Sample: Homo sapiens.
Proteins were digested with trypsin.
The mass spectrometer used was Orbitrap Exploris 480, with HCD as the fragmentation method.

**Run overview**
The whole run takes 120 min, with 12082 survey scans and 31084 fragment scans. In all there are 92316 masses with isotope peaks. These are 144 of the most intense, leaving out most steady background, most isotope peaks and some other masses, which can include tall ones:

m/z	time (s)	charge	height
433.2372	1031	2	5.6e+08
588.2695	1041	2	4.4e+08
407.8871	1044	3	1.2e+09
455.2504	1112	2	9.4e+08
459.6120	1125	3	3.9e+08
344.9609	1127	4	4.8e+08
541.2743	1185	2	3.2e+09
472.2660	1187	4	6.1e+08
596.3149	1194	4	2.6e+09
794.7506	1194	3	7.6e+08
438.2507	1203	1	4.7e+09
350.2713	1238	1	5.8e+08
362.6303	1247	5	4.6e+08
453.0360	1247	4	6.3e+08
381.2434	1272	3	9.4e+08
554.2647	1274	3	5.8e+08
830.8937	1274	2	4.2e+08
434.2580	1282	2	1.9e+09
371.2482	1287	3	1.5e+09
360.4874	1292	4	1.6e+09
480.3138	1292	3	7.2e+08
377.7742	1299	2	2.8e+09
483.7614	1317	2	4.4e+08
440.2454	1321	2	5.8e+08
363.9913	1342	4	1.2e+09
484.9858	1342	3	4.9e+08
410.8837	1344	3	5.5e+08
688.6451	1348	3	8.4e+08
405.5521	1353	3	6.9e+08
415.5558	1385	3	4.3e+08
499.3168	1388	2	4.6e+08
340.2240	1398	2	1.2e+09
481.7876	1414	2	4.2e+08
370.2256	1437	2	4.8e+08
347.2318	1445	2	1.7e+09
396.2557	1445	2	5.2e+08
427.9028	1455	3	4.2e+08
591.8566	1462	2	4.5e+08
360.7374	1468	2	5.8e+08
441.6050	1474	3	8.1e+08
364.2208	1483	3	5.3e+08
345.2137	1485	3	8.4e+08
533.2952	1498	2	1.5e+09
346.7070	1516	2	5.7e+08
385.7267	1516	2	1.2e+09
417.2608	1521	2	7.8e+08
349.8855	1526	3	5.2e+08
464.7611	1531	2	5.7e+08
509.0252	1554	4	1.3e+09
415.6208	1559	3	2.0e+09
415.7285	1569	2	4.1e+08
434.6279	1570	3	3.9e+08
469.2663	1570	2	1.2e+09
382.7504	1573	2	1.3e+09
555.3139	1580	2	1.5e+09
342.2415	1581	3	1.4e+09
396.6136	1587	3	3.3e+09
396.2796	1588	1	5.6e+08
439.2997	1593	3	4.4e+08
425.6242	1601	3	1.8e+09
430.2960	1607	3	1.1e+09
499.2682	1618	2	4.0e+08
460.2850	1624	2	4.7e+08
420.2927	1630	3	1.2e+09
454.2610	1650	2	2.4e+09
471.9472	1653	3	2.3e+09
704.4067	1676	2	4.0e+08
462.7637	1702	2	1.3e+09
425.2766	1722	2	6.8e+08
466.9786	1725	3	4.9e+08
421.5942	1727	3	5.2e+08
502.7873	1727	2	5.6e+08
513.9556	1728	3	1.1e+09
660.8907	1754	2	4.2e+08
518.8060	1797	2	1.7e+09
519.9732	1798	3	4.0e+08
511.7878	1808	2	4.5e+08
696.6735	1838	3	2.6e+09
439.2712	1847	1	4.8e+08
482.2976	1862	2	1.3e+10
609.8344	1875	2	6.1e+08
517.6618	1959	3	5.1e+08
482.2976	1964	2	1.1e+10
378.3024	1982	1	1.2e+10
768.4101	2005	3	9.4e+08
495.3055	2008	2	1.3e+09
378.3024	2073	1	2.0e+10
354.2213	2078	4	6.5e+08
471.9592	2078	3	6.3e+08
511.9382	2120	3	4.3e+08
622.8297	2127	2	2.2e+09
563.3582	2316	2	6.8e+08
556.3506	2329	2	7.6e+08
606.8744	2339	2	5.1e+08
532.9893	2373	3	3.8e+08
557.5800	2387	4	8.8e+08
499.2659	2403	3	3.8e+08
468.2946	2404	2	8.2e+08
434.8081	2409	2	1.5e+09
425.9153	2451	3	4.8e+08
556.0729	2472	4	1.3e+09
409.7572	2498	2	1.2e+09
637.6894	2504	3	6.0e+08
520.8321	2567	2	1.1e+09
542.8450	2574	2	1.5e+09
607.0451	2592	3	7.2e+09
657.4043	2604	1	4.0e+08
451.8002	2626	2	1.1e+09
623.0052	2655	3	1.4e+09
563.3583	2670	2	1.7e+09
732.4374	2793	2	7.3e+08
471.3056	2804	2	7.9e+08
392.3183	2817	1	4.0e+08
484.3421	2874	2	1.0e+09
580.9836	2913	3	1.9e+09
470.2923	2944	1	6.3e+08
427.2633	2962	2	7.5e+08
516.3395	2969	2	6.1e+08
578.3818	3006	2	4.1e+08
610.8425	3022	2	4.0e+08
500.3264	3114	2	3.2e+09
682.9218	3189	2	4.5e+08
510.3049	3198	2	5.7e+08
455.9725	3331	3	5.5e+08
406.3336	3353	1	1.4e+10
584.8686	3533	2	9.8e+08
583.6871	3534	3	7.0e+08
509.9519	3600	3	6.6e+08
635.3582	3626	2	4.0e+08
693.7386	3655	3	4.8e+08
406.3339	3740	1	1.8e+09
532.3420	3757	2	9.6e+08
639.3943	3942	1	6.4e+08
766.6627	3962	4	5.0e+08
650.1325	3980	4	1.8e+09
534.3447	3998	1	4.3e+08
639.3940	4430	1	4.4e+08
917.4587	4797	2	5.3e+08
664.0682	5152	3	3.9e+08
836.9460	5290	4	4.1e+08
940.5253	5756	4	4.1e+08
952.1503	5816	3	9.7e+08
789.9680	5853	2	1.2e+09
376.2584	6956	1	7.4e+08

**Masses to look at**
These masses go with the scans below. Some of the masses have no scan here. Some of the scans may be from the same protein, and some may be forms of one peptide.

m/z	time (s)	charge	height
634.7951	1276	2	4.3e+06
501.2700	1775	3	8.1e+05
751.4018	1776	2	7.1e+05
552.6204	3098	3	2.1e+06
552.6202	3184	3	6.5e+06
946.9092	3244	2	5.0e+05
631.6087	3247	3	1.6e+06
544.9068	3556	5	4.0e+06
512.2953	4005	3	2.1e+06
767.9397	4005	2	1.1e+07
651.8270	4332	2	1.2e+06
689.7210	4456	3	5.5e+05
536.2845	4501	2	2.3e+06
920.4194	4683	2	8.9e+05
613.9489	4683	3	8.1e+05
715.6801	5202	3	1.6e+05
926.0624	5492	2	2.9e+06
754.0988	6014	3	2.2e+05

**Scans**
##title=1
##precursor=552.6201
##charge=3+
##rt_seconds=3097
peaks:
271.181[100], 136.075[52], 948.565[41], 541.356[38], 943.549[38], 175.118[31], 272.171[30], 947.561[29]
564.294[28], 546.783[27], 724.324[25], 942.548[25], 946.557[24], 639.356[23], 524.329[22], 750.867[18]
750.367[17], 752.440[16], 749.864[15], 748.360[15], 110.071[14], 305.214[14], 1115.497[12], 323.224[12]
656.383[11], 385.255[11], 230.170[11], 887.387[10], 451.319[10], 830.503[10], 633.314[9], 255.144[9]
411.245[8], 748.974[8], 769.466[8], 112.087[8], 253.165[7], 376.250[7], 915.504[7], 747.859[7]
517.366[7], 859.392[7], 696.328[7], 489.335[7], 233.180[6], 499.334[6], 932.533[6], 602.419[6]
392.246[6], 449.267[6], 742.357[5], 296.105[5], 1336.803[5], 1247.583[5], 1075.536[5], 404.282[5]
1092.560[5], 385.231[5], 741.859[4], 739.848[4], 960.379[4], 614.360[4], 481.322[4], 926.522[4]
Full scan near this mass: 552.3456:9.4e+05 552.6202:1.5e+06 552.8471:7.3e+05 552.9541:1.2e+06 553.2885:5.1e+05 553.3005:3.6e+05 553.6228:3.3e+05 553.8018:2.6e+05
Explained peaks: 112.087 immonium R-NH3; 136.075 immonium Y; 175.118 y(1); 255.144 y(2)-NH3; 271.181 y(4)(2+); 272.171 y(2); 305.214 whole tag; 392.246 b(1); 411.245 y(3)-NH3; 449.267 b(2); 524.329 y(4)-NH3; 541.356 y(4); 546.783 y(8)(2+); 564.294 b(3); 639.356 y(5)-NH3; 656.383 y(5); 696.328 a(4); 724.324 b(4); 752.440 y(6)-NH3; 769.466 y(6); 859.392 a(5); 887.387 b(5); 915.504 y(7)-NH3; 932.533 y(7); 1075.536 y(8)-NH3; 1092.560 y(8); 1115.497 b(7); 1247.583 y(10)-NH3
Match: [+304.2071]-SGN[+0.9840]C[+57.0215]YLDIRPR 99%

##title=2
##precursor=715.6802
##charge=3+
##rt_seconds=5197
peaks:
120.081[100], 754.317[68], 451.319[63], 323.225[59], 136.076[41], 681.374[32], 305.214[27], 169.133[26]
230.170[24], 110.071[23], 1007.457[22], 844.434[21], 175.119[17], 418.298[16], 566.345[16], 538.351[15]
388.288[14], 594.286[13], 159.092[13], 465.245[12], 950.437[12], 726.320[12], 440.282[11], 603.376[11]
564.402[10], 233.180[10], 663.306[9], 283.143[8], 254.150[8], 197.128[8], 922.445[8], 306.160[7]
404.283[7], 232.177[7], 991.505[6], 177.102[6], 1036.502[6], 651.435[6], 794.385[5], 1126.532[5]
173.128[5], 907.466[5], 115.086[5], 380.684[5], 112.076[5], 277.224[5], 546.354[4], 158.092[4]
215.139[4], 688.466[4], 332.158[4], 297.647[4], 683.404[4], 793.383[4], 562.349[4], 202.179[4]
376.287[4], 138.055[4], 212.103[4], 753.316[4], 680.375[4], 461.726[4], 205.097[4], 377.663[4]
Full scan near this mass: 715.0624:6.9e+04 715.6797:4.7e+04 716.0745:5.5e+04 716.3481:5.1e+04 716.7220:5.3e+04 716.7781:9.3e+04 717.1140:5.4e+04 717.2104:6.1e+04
Explained peaks: 120.081 immonium F; 136.076 immonium Y; 169.133 internal PV-CO; 177.102 internal GF-CO; 197.128 internal PV; 205.097 internal GF; 254.150 internal PVG; 305.214 whole tag; 451.319 y(1); 465.245 b(1); 566.345 y(2); 594.286 b(2); 681.374 y(3); 726.320 a(3); 754.317 b(3); 844.434 y(4); 922.445 a(5); 950.437 b(5); 991.505 y(5); 1007.457 b(6)
Match: [+304.2071]-C[+57.0215]EC[+57.0215]PVGFFYN[+0.9840]DK[+304.2071] 99%

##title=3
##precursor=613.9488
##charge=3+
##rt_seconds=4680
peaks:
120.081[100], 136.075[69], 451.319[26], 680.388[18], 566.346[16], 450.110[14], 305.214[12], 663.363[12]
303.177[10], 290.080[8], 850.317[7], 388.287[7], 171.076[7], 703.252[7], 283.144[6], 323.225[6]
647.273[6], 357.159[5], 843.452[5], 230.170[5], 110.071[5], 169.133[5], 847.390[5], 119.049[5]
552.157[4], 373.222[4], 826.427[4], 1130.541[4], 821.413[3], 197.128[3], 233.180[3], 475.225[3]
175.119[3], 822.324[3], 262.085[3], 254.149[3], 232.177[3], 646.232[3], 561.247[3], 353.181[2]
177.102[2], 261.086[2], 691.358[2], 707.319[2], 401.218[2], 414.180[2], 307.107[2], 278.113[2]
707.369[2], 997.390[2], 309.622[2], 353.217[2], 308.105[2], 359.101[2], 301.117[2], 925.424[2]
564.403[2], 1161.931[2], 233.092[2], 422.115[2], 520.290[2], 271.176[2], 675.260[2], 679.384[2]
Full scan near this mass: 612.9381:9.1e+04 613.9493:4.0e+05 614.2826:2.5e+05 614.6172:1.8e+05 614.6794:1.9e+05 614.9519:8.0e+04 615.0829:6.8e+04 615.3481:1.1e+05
Explained peaks: 120.081 immonium F; 136.075 immonium Y; 169.133 internal PV-CO; 197.128 internal PV; 254.149 internal PVG; 262.085 a(2); 278.113 internal YN; 290.080 b(2); 305.214 whole tag; 357.159 internal C[+57.0215]PV; 401.218 internal PVGF; 414.180 internal C[+57.0215]PVG; 422.115 a(3); 450.110 b(3); 451.319 y(1); 566.346 y(2); 646.232 b(5); 663.363 y(3)-NH3; 675.260 a(6); 680.388 y(3); 703.252 b(6); 822.324 a(7); 826.427 y(4)-NH3; 843.452 y(4); 850.317 b(7); 997.390 b(8)
Match: C[+57.0215]EC[+57.0215]PVGFFYNDK[+304.2071] 99%

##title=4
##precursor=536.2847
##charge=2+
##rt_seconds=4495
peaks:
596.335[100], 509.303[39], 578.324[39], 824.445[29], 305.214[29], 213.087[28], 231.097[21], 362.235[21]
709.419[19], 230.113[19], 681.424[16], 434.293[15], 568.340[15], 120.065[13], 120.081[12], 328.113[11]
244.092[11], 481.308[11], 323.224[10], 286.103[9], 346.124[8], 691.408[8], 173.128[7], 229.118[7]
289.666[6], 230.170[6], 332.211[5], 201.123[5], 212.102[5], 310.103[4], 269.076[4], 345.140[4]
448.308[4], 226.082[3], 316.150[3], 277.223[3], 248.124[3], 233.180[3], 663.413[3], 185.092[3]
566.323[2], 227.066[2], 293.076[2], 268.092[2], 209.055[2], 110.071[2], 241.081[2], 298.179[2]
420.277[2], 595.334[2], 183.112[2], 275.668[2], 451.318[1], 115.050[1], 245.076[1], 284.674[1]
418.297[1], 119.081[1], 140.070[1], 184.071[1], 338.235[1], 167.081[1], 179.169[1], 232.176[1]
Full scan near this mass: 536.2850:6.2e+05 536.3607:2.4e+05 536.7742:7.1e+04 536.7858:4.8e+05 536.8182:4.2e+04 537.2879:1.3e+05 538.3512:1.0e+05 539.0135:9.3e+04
Explained peaks: 120.065 y(1); 120.081 immonium F; 173.128 internal SL-CO; 183.112 internal SL-H2O; 201.123 internal SL; 229.118 internal LD; 230.113 y(2)-H2O; 231.097 y(2)-NH3; 244.092 internal DQ; 248.124 y(2); 305.214 whole tag; 316.150 internal SLD; 345.140 y(3)-H2O; 346.124 y(3)-NH3; 362.235 b(1); 481.308 a(2); 509.303 b(2); 568.340 a(3); 578.324 b(3)-H2O; 596.335 b(3); 681.424 a(4); 691.408 b(4)-H2O; 709.419 b(4); 824.445 b(5)
Match: [+304.2071]-GFSLDQT 99%

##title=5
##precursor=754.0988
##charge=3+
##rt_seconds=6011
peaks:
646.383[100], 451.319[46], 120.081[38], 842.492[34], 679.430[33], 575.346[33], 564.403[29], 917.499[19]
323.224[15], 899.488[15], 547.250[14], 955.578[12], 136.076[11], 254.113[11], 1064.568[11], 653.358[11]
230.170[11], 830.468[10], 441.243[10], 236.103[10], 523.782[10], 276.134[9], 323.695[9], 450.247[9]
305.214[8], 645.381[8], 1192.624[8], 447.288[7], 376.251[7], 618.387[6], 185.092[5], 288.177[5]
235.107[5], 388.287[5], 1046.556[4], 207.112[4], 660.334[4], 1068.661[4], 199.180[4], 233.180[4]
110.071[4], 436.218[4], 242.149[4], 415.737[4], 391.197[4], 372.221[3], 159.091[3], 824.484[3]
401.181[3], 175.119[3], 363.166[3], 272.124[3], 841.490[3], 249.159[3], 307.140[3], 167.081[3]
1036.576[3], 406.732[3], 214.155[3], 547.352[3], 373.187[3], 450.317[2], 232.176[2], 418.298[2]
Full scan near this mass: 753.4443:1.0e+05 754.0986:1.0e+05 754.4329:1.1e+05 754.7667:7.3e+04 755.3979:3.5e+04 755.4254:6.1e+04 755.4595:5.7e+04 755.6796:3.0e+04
Explained peaks: 120.081 immonium F; 136.076 immonium Y; 167.081 internal PS-H2O; 185.092 internal PS; 207.112 internal SF-CO; 214.155 internal QL-CO; 235.107 internal SF; 242.149 internal QL; 254.113 internal PSS-H2O; 272.124 internal PSS; 276.134 internal FQ; 305.214 whole tag; 363.166 internal SFQ; 376.251 b(1); 447.288 b(2); 451.319 y(1); 547.250 internal PSSFQ; 547.352 a(3); 564.403 y(2); 575.346 b(3); 618.387 a(4); 646.383 b(4); 660.334 internal PSSFQL; 679.430 y(3); 824.484 y(4)-H2O; 830.468 b(6); 842.492 y(4); 899.488 b(7)-H2O; 917.499 b(7); 955.578 y(5); 1036.576 a(8); 1046.556 b(8)-H2O; 1064.568 b(8); 1068.661 y(6); 1192.624 b(9)
Match: [+304.2071]-AAQAPSSFQLLYDLK[+304.2071] 99%

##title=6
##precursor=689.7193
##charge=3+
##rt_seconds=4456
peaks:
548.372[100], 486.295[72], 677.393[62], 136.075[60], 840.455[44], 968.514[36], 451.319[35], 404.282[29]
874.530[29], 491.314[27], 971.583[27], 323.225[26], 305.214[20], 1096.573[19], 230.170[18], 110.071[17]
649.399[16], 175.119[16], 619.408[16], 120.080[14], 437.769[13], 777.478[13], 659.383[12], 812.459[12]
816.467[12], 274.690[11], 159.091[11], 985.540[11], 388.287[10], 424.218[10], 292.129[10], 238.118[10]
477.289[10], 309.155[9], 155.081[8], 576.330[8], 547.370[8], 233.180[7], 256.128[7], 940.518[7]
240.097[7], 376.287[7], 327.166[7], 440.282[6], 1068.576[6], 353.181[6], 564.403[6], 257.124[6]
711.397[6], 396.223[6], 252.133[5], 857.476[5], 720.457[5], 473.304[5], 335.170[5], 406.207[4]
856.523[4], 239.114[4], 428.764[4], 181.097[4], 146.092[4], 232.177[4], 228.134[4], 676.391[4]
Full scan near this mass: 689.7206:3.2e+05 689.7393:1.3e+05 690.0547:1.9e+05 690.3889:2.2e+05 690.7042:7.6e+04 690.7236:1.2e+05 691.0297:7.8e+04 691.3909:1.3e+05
Explained peaks: 136.075 immonium Y; 155.081 internal PG; 159.091 immonium W; 238.118 internal PGT-H2O; 252.133 internal PPG; 256.128 internal PGT; 257.124 internal QQ; 274.690 y(2)(2+); 292.129 internal YQ; 305.214 whole tag; 327.166 internal PGTA; 353.181 internal PPGT; 376.287 a(1); 404.282 b(1); 424.218 internal PPGTA; 428.764 y(6)-H2O(2+); 437.769 y(6)(2+); 451.319 y(1); 473.304 b(2)-H2O; 477.289 y(7)-H2O(2+); 486.295 y(7)(2+); 491.314 b(2); 548.372 y(2); 619.408 y(3); 649.399 a(3); 659.383 b(3)-H2O; 677.393 b(3); 720.457 y(4); 777.478 y(5); 812.459 a(4); 840.455 b(4); 856.523 y(6)-H2O; 874.530 y(6); 940.518 a(5); 968.514 b(5); 971.583 y(7); 1068.576 a(6); 1096.573 b(6)
Match: [+304.2071]-VSWYQQPPGTAPK[+304.2071] 99%

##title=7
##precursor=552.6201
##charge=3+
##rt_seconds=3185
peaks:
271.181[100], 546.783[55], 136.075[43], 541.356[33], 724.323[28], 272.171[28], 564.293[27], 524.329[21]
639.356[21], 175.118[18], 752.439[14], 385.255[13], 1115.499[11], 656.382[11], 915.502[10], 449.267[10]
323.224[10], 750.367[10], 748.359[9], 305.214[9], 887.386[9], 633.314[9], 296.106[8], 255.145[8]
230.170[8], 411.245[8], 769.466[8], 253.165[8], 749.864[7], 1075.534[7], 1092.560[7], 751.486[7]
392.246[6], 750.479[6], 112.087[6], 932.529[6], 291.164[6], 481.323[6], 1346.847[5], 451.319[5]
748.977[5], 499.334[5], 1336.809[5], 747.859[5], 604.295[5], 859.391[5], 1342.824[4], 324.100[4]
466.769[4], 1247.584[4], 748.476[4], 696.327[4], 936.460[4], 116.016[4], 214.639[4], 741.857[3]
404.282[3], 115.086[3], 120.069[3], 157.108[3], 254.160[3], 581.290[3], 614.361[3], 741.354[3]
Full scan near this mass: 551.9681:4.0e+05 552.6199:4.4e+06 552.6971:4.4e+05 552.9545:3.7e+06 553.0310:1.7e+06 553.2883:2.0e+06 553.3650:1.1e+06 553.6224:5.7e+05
Same precursor as scan 1. Recurring here: scan 1's y(2), y(4), y(4)(2+), y(5), y(6), y(7), y(8) and y(8)(2+).
Explained peaks: 112.087 immonium R-NH3; 136.075 immonium Y; 157.108 y(1)-H2O; 175.118 y(1); 214.639 y(3)(2+); 254.160 y(2)-H2O; 255.145 y(2)-NH3; 271.181 y(4)(2+); 272.171 y(2); 296.106 internal C[+57.0215]Y-CO; 305.214 whole tag; 324.100 internal C[+57.0215]Y; 392.246 b(1); 411.245 y(3)-NH3; 449.267 b(2); 466.769 y(7)(2+); 524.329 y(4)-NH3; 541.356 y(4); 546.783 y(8)(2+); 564.293 b(3); 604.295 y(9)(2+); 639.356 y(5)-NH3; 656.382 y(5); 696.327 a(4); 724.323 b(4); 752.439 y(6)-NH3; 769.466 y(6); 859.391 a(5); 887.386 b(5); 915.502 y(7)-NH3; 932.529 y(7); 1075.534 y(8)-NH3; 1092.560 y(8); 1115.499 b(7); 1247.584 y(10)-NH3
Match: [+304.2071]-SGN[+0.9840]C[+57.0215]YLDIRPR 99%

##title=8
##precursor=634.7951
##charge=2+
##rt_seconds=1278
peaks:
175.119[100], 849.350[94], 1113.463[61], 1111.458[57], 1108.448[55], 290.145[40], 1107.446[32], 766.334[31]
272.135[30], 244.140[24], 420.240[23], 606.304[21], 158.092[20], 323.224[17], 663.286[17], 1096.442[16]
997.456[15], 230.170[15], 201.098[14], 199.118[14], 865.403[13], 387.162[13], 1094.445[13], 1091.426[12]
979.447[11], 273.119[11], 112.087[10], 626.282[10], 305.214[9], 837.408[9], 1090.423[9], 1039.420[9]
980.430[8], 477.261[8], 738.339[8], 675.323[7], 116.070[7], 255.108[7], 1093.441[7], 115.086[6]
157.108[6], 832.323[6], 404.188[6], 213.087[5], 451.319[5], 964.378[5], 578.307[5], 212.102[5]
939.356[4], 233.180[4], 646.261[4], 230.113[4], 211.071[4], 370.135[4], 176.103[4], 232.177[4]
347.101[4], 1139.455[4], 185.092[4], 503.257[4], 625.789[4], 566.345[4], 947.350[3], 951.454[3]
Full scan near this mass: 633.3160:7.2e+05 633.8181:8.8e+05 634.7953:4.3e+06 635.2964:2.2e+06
Explained peaks: 112.087 immonium R-NH3; 157.108 y(1)-H2O; 158.092 y(1)-NH3; 175.119 y(1); 272.135 y(2)-H2O; 273.119 y(2)-NH3; 290.145 y(2); 305.214 whole tag; 347.101 internal GEC[+57.0215]; 387.162 y(3)-NH3; 404.188 y(3); 420.240 b(1); 477.261 b(2); 503.257 y(4); 578.307 a(3); 606.304 b(3); 625.789 p-H2O(2+); 626.282 p-NH3(2+); 646.261 y(5)-NH3; 663.286 y(5); 738.339 a(4); 766.334 b(4); 832.323 y(7)-NH3; 837.408 a(5); 849.350 y(7); 865.403 b(5); 951.454 a(6); 979.447 b(6)
Match: [+304.2071]-N[+0.9840]GEC[+57.0215]VNDR 99%

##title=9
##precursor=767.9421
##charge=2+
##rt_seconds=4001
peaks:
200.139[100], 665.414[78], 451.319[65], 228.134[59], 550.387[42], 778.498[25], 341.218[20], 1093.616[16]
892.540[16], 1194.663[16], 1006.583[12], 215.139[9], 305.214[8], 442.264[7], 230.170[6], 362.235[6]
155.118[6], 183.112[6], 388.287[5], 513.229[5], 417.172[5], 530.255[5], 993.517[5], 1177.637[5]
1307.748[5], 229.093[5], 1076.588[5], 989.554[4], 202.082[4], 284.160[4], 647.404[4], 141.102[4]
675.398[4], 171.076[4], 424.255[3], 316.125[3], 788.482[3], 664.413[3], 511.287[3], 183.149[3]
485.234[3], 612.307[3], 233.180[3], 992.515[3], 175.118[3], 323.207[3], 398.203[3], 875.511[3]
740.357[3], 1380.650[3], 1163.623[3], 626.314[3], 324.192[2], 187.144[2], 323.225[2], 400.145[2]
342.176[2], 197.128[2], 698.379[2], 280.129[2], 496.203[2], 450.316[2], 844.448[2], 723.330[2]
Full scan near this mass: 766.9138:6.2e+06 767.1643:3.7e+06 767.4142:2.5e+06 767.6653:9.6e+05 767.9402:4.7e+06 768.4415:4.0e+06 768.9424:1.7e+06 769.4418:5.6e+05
Explained peaks: 187.144 internal LT-CO; 197.128 internal LT-H2O; 200.139 a(2); 202.082 internal SN; 215.139 internal LT; 228.134 b(2); 229.093 internal NN; 305.214 whole tag; 316.125 internal SNN; 323.207 b(3)-H2O; 324.192 b(3)-NH3; 341.218 b(3); 342.176 internal NNI; 417.172 internal TSNN; 424.255 b(4)-H2O; 442.264 b(4); 451.319 y(1); 511.287 b(5)-H2O; 550.387 y(2); 626.314 b(6)-NH3; 647.404 y(3)-H2O; 665.414 y(3); 740.357 b(7)-NH3; 778.498 y(4); 875.511 y(5)-NH3; 892.540 y(5); 989.554 y(6)-NH3; 1006.583 y(6); 1076.588 y(7)-NH3; 1093.616 y(7); 1177.637 y(8)-NH3; 1194.663 y(8); 1307.748 y(9)
Match: NILTSNNIDVK[+304.2071] 99%

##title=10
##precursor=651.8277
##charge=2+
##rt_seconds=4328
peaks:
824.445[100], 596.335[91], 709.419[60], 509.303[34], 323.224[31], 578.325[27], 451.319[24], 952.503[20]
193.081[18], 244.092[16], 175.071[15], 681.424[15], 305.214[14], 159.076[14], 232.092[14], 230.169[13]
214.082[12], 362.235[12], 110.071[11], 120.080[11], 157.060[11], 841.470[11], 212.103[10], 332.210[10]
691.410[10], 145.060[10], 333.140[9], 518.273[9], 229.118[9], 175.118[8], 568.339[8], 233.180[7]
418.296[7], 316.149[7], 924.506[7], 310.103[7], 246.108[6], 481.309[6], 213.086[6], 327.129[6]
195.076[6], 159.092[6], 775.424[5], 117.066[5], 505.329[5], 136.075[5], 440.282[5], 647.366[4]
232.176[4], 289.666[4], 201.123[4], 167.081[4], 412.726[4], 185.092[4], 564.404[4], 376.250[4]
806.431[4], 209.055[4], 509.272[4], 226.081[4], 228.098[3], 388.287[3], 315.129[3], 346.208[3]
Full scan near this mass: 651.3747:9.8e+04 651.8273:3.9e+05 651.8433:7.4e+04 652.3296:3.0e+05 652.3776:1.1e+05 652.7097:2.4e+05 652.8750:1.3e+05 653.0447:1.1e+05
Relative to scan 4, this peptide measures about 231.09 Da heavier. Recurring here: that scan's b(1), b(2), b(3), b(4) and b(5).
Explained peaks: 117.066 internal GS-CO; 120.080 immonium F; 145.060 internal GS; 159.076 internal TG; 175.071 y(2)-H2O; 193.081 y(2); 201.123 internal SL; 228.098 internal TGS-H2O; 229.118 internal LD; 232.092 y(3)-H2O; 244.092 internal DQ; 246.108 internal TGS; 305.214 whole tag; 316.149 internal SLD; 333.140 y(4)-H2O; 362.235 b(1); 481.309 a(2); 509.303 b(2); 568.339 a(3); 578.325 b(3)-H2O; 596.335 b(3); 681.424 a(4); 691.410 b(4)-H2O; 709.419 b(4); 806.431 b(5)-H2O; 824.445 b(5); 924.506 a(6); 952.503 b(6)
Match: [+304.2071]-GFSLDQTGSS 99%

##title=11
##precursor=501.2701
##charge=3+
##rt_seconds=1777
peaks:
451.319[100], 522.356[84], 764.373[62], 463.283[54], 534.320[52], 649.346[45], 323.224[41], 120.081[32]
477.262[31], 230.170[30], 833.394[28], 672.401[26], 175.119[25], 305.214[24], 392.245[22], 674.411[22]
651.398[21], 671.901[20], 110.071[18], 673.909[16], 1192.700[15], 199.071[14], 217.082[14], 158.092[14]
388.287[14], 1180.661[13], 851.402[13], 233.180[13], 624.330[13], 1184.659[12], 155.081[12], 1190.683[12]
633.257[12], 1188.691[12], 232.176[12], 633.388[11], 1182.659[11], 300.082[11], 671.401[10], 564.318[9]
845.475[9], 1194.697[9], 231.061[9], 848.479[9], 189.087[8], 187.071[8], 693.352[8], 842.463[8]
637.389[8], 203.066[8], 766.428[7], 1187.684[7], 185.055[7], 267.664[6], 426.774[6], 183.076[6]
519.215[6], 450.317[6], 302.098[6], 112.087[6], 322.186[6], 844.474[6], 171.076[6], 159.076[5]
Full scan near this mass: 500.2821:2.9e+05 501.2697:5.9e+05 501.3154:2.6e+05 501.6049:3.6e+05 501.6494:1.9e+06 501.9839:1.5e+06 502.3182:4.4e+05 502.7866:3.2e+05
Explained peaks: 159.076 internal AD-CO; 185.055 internal DS-H2O; 187.071 internal AD; 189.087 internal SE-CO; 199.071 internal SE-H2O; 203.066 internal DS; 217.082 internal SE; 231.061 internal DD; 302.098 internal ADD; 305.214 whole tag; 392.245 b(1); 451.319 y(1); 463.283 b(2); 522.356 y(2); 534.320 b(3); 633.388 y(3)-H2O; 649.346 b(4); 651.398 y(3); 764.373 b(5); 833.394 b(6)-H2O; 851.402 b(6)
Match: [+304.2071]-SAADDSEAK[+304.2071] 99%

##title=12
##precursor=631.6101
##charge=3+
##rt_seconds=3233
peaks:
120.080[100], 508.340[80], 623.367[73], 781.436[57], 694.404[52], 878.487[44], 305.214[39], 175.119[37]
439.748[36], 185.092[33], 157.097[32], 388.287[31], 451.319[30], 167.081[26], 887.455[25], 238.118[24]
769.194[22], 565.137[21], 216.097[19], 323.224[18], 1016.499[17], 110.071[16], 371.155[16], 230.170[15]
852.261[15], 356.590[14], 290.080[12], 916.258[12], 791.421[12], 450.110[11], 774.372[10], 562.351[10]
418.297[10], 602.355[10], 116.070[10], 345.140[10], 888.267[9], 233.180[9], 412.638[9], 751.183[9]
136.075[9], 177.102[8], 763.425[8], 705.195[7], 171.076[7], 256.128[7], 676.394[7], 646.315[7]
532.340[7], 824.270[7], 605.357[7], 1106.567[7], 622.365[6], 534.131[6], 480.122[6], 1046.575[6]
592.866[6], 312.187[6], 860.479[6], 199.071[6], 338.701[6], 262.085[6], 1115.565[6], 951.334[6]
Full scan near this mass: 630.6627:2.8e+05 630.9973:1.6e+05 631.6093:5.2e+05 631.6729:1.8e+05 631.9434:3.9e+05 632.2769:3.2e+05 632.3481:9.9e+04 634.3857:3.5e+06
Explained peaks: 120.080 immonium F; 157.097 internal PS-CO; 167.081 internal PS-H2O; 185.092 internal PS; 238.118 internal PSA-H2O; 256.128 internal PSA; 262.085 a(2); 290.080 b(2); 305.214 whole tag; 312.187 y(3)(2+); 338.701 y(4)-H2O(2+); 371.155 internal PSAD; 439.748 y(6)(2+); 450.110 b(3); 451.319 y(1); 480.122 internal C[+57.0215]DM[+15.9949]G; 508.340 y(2); 565.137 b(4); 605.357 y(3)-H2O; 623.367 y(3); 676.394 y(4)-H2O; 694.404 y(4); 705.195 b(6)-CH4SO; 751.183 b(6)-H2O; 763.425 y(5)-H2O; 769.194 b(6); 781.436 y(5); 852.261 b(7)-CH4SO; 860.479 y(6)-H2O; 878.487 y(6); 888.267 a(7); 916.258 b(7); 951.334 b(8)-CH4SO
Match: C[+57.0215]EC[+57.0215]DM[+15.9949]GFVPSADGK[+304.2071] 99%

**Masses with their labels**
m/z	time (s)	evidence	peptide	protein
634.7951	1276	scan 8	[+304.2071]-N[+0.9840]GEC[+57.0215]VNDR	FBN1
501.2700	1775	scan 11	[+304.2071]-SAADDSEAK[+304.2071]	TPR
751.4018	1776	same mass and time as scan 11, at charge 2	[+304.2071]-SAADDSEAK[+304.2071]	TPR
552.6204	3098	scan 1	[+304.2071]-SGN[+0.9840]C[+57.0215]YLDIRPR	FBN1
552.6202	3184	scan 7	[+304.2071]-SGN[+0.9840]C[+57.0215]YLDIRPR	FBN1
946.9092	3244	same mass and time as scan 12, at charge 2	C[+57.0215]EC[+57.0215]DM[+15.9949]GFVPSADGK[+304.2071]	FBN1
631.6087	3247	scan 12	C[+57.0215]EC[+57.0215]DM[+15.9949]GFVPSADGK[+304.2071]	FBN1
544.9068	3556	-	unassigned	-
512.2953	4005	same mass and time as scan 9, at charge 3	NILTSNNIDVK[+304.2071]	APOD
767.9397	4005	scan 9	NILTSNNIDVK[+304.2071]	APOD
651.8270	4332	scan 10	[+304.2071]-GFSLDQTGSS	FBN1
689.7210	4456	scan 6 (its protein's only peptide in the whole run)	[+304.2071]-VSWYQQPPGTAPK[+304.2071]	IGLV2-18 (rests on one peptide)
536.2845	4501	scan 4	[+304.2071]-GFSLDQT	FBN1
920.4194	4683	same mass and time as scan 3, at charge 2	C[+57.0215]EC[+57.0215]PVGFFYNDK[+304.2071]	FBN1
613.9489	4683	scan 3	C[+57.0215]EC[+57.0215]PVGFFYNDK[+304.2071]	FBN1
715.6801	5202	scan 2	[+304.2071]-C[+57.0215]EC[+57.0215]PVGFFYN[+0.9840]DK[+304.2071]	FBN1
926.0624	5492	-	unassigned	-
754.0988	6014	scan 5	[+304.2071]-AAQAPSSFQLLYDLK[+304.2071]	MTHFD1

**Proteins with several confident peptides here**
- Scans 1, 2, 3, 4, 7, 8, 10 and 12: 6 peptides of Fibrillin-1 (FBN1, P35555). These scans cover residues 1429-1442, 1531-1541, 1791-1802, 2415-2422 and 2555-2564 of its 2871 residues.